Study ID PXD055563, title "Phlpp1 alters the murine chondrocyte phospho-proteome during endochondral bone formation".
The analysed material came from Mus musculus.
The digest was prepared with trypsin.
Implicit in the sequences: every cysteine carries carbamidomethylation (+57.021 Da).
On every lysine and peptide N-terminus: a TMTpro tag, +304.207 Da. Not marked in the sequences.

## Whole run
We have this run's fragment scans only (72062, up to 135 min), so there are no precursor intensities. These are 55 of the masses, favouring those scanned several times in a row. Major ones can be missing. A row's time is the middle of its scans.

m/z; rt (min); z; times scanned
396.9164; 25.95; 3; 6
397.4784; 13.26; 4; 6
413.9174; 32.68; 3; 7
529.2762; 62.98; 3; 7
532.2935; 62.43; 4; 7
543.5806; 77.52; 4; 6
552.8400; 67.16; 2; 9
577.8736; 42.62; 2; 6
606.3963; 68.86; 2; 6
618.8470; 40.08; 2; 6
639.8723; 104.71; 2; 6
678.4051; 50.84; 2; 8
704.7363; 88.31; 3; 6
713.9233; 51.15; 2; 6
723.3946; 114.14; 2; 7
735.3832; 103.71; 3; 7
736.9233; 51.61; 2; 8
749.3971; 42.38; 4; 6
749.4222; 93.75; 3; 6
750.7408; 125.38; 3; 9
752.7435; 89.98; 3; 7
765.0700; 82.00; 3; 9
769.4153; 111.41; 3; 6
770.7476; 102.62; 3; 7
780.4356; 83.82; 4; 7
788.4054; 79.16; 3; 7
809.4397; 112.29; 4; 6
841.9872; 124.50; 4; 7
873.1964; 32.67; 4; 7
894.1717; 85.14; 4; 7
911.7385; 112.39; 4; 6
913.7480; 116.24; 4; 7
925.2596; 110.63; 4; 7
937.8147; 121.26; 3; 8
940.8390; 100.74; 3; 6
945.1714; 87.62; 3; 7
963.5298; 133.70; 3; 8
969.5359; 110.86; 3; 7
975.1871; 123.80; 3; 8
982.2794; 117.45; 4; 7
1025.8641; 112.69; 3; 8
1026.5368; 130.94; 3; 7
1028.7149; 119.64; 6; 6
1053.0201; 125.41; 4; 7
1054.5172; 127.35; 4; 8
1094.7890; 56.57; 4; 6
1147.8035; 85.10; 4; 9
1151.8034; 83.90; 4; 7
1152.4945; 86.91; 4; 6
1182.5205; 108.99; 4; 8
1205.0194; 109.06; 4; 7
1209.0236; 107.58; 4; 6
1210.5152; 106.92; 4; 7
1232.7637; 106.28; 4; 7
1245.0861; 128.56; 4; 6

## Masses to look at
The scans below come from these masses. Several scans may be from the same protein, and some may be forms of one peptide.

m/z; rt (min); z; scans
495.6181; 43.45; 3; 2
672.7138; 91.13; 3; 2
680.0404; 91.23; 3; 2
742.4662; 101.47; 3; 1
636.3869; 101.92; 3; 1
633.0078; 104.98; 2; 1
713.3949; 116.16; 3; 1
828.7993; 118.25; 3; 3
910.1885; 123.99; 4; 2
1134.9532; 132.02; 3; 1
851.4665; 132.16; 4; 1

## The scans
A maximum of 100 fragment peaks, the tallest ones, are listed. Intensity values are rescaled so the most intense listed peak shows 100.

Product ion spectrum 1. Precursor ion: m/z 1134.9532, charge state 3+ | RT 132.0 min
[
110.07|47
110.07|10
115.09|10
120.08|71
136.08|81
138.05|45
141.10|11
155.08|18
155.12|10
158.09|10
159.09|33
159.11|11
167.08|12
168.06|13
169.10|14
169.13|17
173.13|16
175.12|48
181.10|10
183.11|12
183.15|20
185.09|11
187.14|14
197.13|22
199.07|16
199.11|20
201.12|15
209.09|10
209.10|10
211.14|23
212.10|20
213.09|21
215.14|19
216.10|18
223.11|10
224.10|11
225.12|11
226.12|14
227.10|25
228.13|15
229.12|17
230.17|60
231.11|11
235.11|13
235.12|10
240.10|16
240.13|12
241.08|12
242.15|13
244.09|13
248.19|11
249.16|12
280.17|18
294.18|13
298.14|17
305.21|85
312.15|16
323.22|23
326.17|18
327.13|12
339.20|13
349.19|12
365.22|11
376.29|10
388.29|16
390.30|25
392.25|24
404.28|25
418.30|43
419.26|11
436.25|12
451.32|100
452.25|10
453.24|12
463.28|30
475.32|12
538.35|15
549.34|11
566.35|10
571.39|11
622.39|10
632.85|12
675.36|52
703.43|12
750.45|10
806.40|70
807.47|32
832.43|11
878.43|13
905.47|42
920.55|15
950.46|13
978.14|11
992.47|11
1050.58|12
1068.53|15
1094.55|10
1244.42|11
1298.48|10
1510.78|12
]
Peptide call: AVFQGLSQEALSACIQSLLGASESISK (fairly confident)
Source protein: Conserved oligomeric Golgi complex subunit 3 (Cog3, E9QL65)
Ions assigned:
ion	m/z
imm(F)	120.08
tag ion	305.21
y1	451.32
b2	475.32
y2	538.35
b3	622.39
b4	750.45
b5	807.47
b6	920.55

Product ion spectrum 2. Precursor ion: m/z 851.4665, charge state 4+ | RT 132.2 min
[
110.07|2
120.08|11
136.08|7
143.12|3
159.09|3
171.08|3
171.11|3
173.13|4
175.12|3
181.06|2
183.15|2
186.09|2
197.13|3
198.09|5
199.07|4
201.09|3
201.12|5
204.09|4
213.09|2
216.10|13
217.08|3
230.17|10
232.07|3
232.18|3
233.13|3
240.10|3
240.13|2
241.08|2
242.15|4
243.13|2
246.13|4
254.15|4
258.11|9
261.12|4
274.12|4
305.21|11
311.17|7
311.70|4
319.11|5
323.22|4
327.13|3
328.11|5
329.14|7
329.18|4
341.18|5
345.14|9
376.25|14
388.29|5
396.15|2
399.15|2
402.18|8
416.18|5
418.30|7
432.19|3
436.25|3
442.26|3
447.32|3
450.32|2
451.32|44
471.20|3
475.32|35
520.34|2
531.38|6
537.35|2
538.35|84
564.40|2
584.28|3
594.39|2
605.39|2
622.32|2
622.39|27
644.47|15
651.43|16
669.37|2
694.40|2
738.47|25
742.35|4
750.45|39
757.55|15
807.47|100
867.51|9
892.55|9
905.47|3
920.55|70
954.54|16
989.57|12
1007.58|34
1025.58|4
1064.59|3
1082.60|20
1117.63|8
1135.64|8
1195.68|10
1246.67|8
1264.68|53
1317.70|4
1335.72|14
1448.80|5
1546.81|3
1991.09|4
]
Same neutral mass as scan 1, in a different charge state and at about the same time. Recurring here: that scan's b2, b3, b4, b5, b6, y1 and y2.
Peptide call: AVFQGLSQEALSACIQSLLGASESISK (confident)
Source protein: Conserved oligomeric Golgi complex subunit 3 (Cog3, E9QL65)
Ions assigned:
ion	m/z
imm(F)	120.08
GL-CO internal	143.12
GL internal	171.11
LS-CO internal	173.13
QG internal	186.09
SQ-H2O internal	198.09
SE-H2O internal	199.07
EA internal	201.09
LS internal	201.12
SQ internal	216.10
SE internal	217.08
AC internal	232.07
QE-H2O internal	240.10
IQ internal	242.15
CI-CO internal	246.13
QE internal	258.11
CI internal	274.12
tag ion	305.21
LSQ-H2O internal	311.17
SAC internal	319.11
SQE-H2O internal	327.13
QEA internal	329.14
LSQ internal	329.18
SQE internal	345.14
b1	376.25
CIQ internal	402.18
SQEA internal	416.18
LSAC internal	432.19
IQSL internal	442.26
a2	447.32
y1	451.32
b2	475.32
y2-H2O	520.34
y2	538.35
a3	594.39
b3	622.39
y3	651.43
y4	738.47
b4	750.45
b5	807.47
y5	867.51
a6	892.55
b6	920.55
y6	954.54
b7-H2O	989.57
b7	1007.58
y7	1025.58
y8-H2O	1064.59
y8	1082.60
b8-H2O	1117.63
b8	1135.64
y9	1195.68
b9-H2O	1246.67
b9	1264.68
b10-H2O	1317.70
b10	1335.72
b11	1448.80

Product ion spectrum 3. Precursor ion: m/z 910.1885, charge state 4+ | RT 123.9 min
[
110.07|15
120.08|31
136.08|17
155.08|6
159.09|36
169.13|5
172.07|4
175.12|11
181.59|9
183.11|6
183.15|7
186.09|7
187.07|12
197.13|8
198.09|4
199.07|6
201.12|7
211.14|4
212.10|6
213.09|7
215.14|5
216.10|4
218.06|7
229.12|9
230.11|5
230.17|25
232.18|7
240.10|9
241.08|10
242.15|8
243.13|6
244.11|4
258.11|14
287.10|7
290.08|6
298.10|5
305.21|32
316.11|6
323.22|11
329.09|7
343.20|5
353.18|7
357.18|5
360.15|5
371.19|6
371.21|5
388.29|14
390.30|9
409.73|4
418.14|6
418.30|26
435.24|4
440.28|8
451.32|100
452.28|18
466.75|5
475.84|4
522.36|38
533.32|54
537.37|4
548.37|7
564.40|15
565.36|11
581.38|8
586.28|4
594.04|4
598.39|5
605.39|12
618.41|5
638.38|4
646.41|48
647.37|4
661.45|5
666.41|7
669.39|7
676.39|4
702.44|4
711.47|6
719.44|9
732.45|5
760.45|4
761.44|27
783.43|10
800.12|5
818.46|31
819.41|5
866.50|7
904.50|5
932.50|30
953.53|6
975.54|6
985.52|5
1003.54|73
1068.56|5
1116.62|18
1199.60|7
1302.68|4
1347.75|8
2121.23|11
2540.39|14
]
Peptide call: LDLN[Deamidated]GNALGEEGCEQLQEVMDSFNM[Oxidation]AK (confident)
Source protein: Ran GTPase-activating protein 1 (Rangap1, P46061)
Ions assigned:
ion	m/z
imm(F)	120.08
GN internal	172.07
NA internal	186.09
GE internal	187.07
DL-CO internal	201.12
GC internal	218.06
DL internal	229.12
EQ-CO internal	230.11
EQ-H2O internal	240.10
QL internal	242.15
EQ internal	258.11
N[Deamidated]GN internal	287.10
CE internal	290.08
GEE-H2O internal	298.10
tag ion	305.21
GEE internal	316.11
EQL-H2O internal	353.18
QEV internal	357.18
EVM internal	360.15
EQL internal	371.19
a1	390.30
CEQ internal	418.14
b1	418.30
y1	451.32
y2	522.36
b2	533.32
y3-CH4SO	605.39
a3	618.41
b3	646.41
y3	669.39
y4-CH4SO	719.44
b4	761.44
y4	783.43
b5	818.46
y5-CH4SO	866.50
a6	904.50
b6	932.50
y6-CH4SO	953.53
a7	975.54
b7-H2O	985.52
b7	1003.54
y7-CH4SO	1068.56
b8	1116.62
y8-CH4SO	1199.60
b10	1302.68

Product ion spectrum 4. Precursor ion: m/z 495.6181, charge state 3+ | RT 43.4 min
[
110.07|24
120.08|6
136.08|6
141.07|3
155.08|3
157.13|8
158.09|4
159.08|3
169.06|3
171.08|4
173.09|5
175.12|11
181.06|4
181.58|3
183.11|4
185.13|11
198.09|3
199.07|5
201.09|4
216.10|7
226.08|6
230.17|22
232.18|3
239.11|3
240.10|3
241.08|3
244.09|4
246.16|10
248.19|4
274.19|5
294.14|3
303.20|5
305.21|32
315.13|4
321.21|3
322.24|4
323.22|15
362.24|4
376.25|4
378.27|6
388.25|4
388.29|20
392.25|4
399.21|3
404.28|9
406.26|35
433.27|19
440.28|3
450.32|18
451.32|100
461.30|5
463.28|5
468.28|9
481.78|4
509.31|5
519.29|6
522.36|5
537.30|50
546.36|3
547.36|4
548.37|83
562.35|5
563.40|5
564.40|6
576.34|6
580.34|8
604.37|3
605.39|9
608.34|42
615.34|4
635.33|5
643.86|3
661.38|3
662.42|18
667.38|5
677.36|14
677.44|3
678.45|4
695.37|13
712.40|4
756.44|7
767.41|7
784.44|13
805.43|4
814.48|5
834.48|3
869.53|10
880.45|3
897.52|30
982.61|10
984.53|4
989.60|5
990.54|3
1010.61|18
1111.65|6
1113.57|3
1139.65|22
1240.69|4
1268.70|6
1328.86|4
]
Peptide call: TMASQGGPK (confident)
Source protein: Conserved oligomeric Golgi complex subunit 3 (Cog3, E9QL65)
Ions assigned:
ion	m/z
AS-H2O internal	141.07
GP internal	155.08
AS internal	159.08
SQ-H2O internal	198.09
SQ internal	216.10
y3(2+)	303.20
tag ion	305.21
a1	378.27
b1	406.26
y1	451.32
a2	509.31
b2-H2O	519.29
b2	537.30
y2	548.37
a3	580.34
y3	605.39
b3	608.34
y4	662.42
a4	667.38
b4-H2O	677.36
b4	695.37
b6	880.45

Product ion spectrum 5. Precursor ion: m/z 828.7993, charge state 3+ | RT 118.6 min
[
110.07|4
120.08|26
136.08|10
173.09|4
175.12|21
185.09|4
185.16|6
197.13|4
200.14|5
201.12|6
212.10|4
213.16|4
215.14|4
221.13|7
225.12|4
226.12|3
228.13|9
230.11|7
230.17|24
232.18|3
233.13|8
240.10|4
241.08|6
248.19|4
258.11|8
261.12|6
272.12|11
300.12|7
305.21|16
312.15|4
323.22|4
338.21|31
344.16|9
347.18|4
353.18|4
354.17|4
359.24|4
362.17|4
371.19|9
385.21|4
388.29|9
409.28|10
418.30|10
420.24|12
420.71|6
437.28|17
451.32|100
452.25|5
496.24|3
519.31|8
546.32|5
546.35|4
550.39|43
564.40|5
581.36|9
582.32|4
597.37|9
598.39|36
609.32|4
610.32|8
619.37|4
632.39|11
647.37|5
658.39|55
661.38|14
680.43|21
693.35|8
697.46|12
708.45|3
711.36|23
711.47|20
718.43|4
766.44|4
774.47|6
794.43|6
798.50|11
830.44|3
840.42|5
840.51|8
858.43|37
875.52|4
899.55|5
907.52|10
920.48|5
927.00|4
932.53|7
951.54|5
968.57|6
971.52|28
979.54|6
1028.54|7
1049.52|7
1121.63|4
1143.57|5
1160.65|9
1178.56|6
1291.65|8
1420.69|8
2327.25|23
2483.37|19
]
Peptide call: DVIKEIEEFDGLEALR (confident)
Source protein: Ran GTPase-activating protein 1 (Rangap1, P46061)
Ions assigned:
ion	m/z
imm(F)	120.08
y1	175.12
tag ion	305.21
y3	359.24
b1	420.24
b2	519.31
b5(2+)	597.37
b3	632.39
y6	658.39
b7(2+)	718.43
y8	920.48
y13(2+)	927.00
y9	1049.52
y10	1178.56
y11	1291.65
y12	1420.69

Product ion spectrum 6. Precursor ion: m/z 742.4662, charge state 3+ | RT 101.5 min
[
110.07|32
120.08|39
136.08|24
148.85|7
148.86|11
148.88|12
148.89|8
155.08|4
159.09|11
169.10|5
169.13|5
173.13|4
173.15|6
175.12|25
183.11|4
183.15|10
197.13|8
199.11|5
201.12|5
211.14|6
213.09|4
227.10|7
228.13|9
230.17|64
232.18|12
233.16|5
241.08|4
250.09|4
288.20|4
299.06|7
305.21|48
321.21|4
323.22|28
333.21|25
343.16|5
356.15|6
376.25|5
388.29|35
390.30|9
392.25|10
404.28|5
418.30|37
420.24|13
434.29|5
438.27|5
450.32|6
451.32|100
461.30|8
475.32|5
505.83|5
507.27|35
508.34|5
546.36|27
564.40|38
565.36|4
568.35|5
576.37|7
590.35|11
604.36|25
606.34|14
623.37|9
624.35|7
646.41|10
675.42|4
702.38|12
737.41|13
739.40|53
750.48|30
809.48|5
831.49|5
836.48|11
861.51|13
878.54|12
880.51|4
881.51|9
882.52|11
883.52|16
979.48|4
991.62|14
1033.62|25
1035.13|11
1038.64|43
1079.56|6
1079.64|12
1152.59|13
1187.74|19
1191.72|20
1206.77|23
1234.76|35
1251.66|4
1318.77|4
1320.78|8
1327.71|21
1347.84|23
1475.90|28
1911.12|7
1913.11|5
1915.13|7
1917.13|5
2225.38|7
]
Peptide call: SDVKPVIQWLK (confident)
Source protein: Fibroblast growth factor receptor-like 1 (Fgfrl1, Q91V87)
Ions assigned:
ion	m/z
imm(W)	159.09
tag ion	305.21
b1	392.25
y1-NH3	434.29
PVIQ internal	438.27
y1	451.32
b2	507.27
y2	564.40
b5(2+)	568.35
b3	606.34
PVIQW internal	624.35
y3	750.48
b9(2+)	831.49
y4-NH3	861.51
y4	878.54
y5	991.62
b4	1038.64
y7	1187.74
a6	1206.77
b6	1234.76
b7	1347.84
b8	1475.90
parent	2225.38

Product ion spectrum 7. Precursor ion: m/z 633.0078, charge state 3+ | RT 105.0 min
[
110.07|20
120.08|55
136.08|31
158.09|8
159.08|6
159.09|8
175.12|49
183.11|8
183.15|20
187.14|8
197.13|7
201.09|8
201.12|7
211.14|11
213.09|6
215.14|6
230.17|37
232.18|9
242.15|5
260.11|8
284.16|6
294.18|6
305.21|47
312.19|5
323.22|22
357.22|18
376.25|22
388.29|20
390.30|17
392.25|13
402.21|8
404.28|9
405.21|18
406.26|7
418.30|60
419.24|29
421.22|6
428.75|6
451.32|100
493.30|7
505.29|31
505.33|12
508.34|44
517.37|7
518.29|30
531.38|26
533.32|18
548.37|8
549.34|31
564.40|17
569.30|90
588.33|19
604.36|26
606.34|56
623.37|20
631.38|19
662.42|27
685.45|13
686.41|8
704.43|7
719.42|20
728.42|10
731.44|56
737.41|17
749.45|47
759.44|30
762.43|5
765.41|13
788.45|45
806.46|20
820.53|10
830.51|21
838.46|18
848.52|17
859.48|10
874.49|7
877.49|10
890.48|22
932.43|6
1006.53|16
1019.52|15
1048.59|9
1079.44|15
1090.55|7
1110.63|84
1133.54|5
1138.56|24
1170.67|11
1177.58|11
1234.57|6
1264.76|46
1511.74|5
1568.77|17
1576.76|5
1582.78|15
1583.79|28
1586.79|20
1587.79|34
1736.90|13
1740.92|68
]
Peptide call: AETLSAEMQILTER as its M+1 isotope (confident)
Source protein: Hyaluronan mediated motility receptor (Hmmr, Q00547)
Ions assigned:
ion	m/z
y1-NH3	158.09
y1	175.12
tag ion	305.21
b1	376.25
y3	405.21
b2	505.29
y4	518.29
b3-H2O	588.33
b3	606.34
y5	631.38
b4	719.42
y6	759.44
b5-H2O	788.45
b5	806.46
b6-H2O	859.48
b6	877.49
y7	890.48
b7	1006.53
y8	1019.52
y9	1090.55
y10	1177.58

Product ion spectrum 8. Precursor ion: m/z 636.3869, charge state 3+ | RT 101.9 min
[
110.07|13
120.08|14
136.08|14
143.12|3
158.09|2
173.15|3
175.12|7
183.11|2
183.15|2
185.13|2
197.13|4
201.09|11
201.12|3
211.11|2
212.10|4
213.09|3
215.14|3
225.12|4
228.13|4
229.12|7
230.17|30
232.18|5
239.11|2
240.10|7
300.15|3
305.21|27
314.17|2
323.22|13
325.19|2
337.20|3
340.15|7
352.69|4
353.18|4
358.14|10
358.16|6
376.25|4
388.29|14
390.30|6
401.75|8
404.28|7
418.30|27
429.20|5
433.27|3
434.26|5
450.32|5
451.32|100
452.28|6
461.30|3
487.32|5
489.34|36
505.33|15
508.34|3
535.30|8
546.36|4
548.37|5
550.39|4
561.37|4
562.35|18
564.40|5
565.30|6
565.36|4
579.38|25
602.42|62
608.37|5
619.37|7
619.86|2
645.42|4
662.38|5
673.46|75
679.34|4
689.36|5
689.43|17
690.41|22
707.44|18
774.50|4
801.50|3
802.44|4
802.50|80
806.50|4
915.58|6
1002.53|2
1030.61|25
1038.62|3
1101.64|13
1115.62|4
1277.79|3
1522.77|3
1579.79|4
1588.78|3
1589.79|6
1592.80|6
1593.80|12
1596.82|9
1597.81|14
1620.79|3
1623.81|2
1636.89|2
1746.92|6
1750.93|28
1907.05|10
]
Peptide call: LALAELDAVQQK (confident)
Source protein: Hyaluronan mediated motility receptor (Hmmr, Q00547)
Ions assigned:
ion	m/z
AL internal	185.13
AE internal	201.09
LD-CO internal	201.12
VQ internal	228.13
LD internal	229.12
LDA internal	300.15
tag ion	305.21
LAE internal	314.17
ELD-H2O internal	340.15
ELD internal	358.16
a1	390.30
b1	418.30
AELD internal	429.20
y1	451.32
b2	489.34
y2-H2O	561.37
y2-NH3	562.35
y2	579.38
b3	602.42
b4	673.46
y3-H2O	689.43
y3-NH3	690.41
y3	707.44
a5	774.50
b5	802.50
y4	806.50
b6	915.58
b7	1030.61
b8	1101.64

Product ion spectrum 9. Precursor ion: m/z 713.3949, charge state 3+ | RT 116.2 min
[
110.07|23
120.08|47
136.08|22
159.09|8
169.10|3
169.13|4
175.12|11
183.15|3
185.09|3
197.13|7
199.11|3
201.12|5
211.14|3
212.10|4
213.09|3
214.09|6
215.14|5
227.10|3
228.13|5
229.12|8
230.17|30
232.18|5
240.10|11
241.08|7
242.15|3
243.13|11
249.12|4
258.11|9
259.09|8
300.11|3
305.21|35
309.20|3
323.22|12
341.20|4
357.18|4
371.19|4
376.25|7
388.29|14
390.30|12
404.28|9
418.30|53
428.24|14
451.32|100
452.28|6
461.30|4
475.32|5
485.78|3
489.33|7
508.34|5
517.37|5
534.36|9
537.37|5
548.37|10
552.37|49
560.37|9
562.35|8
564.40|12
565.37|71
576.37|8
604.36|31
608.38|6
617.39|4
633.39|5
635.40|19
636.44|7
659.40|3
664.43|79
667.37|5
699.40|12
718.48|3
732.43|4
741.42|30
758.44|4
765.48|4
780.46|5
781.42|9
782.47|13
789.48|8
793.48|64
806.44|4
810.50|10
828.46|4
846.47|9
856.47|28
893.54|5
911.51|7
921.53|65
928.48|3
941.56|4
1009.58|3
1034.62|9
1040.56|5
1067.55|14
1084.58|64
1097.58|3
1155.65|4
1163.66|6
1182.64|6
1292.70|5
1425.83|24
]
Peptide call: LFVEQLEEFM[Oxidation]TK (confident)
Source protein: Conserved oligomeric Golgi complex subunit 3 (Cog3, E9QL65)
Ions assigned:
ion	m/z
imm(F)	120.08
VE-CO internal	201.12
LE-CO internal	215.14
VE internal	229.12
EQ-H2O internal	240.10
EE-H2O internal	241.08
QL internal	242.15
LE internal	243.13
EQ internal	258.11
EE internal	259.09
tag ion	305.21
y3-H2O(2+)	341.20
VEQ internal	357.18
EQL internal	371.19
a1	390.30
b1	418.30
y1	451.32
y2-H2O	534.36
a2	537.37
y2	552.37
b2	565.37
y3-CH4SO	635.40
a3	636.44
b3	664.43
y3	699.40
a4	765.48
y4-CH4SO	782.47
b4	793.48
y4-H2O	828.46
y4	846.47
a5	893.54
y5-CH4SO	911.51
b5	921.53
b6	1034.62
y6-CH4SO	1040.56
b7	1163.66
b8	1292.70

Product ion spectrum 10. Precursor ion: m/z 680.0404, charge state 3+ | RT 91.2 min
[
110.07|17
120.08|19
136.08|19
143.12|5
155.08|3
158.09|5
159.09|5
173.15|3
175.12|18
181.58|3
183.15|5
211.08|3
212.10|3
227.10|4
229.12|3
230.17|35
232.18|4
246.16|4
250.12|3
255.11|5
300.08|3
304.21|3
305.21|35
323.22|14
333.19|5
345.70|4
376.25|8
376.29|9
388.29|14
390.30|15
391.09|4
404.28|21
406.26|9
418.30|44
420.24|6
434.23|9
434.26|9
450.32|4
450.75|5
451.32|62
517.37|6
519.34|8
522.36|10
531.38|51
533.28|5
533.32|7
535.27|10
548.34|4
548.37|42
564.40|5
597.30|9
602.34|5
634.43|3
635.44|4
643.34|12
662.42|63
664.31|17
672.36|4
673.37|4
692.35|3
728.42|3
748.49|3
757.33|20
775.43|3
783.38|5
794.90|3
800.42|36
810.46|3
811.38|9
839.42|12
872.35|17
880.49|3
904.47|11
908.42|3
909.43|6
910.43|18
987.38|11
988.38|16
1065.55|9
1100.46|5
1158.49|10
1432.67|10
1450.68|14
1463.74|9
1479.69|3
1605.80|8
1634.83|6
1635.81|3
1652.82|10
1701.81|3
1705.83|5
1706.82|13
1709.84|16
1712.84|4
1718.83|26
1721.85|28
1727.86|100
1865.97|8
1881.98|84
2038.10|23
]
Peptide call: not identified

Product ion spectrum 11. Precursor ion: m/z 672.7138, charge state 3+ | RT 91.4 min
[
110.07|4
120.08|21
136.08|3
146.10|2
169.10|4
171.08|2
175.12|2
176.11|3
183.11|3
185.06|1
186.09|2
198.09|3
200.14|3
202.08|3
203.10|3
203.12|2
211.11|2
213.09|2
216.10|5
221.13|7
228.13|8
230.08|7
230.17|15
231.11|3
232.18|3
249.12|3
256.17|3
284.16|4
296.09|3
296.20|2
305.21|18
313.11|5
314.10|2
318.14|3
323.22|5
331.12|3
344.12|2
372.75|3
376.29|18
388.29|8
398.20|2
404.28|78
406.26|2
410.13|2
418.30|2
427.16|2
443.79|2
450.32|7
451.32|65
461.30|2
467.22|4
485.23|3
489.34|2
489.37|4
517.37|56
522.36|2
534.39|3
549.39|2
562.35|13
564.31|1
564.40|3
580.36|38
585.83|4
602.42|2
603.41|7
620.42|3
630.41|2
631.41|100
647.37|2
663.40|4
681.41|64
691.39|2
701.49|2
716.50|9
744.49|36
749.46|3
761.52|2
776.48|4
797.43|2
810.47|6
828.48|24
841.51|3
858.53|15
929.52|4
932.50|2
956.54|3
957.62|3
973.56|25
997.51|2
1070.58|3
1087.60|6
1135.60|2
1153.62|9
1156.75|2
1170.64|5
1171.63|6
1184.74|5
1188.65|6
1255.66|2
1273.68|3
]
Peptide call: VINLNDNTFTEK (confident)
Source protein: Ran GTPase-activating protein 1 (Rangap1, P46061)
Ions assigned:
ion	m/z
imm(F)	120.08
NT-H2O internal	198.09
IN-CO internal	200.14
ND-CO internal	202.08
NT internal	216.10
TF-CO internal	221.13
IN internal	228.13
ND internal	230.08
TF-H2O internal	231.11
TF internal	249.12
tag ion	305.21
DNT-H2O internal	313.11
DNT internal	331.12
NDN internal	344.12
a1	376.29
b1	404.28
y1	451.32
a2	489.37
b2	517.37
y2-H2O	562.35
y2	580.36
a3	603.41
b3	631.41
y3-H2O	663.40
y3	681.41
a4	716.50
b4	744.49
y4-H2O	810.47
y4	828.48
b5-NH3	841.51
b5	858.53
y5	929.52
b6-NH3	956.54
b6	973.56
b7-NH3	1070.58
b7	1087.60
b8-H2O	1170.64
b8-NH3	1171.63
b8	1188.65

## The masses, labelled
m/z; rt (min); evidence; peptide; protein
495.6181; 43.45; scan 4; TMASQGGPK; Cog3
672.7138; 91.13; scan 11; VINLNDNTFTEK; Rangap1
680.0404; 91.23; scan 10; unknown; -
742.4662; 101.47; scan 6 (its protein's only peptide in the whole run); SDVKPVIQWLK; Fgfrl1 (rests on one peptide)
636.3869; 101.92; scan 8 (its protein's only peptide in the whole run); LALAELDAVQQK; Hmmr (rests on one peptide)
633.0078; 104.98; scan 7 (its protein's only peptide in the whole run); AETLSAEMQILTER as its M+1 isotope; Hmmr (rests on one peptide)
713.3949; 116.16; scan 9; LFVEQLEEFM[Oxidation]TK; Cog3
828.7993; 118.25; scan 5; DVIKEIEEFDGLEALR; Rangap1
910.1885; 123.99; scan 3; LDLN[Deamidated]GNALGEEGCEQLQEVMDSFNM[Oxidation]AK; Rangap1
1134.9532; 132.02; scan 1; AVFQGLSQEALSACIQSLLGASESISK; Cog3
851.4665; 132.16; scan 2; AVFQGLSQEALSACIQSLLGASESISK; Cog3

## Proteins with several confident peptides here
- Scans 1, 2, 4 and 9: 3 peptides of Conserved oligomeric Golgi complex subunit 3 (Cog3, E9QL65). These scans cover residues 575-601, 707-718 and 724-732 of its 828 residues.
- Scans 3, 5 and 11: 3 peptides of Ran GTPase-activating protein 1 (Rangap1, P46061). These scans cover residues 40-55, 240-251 and 326-352 of its 589 residues.
- Scans 7 and 8: 2 peptides of Hyaluronan mediated motility receptor (Hmmr, Q00547). These scans cover residues 311-324 and 380-391 of its 794 residues.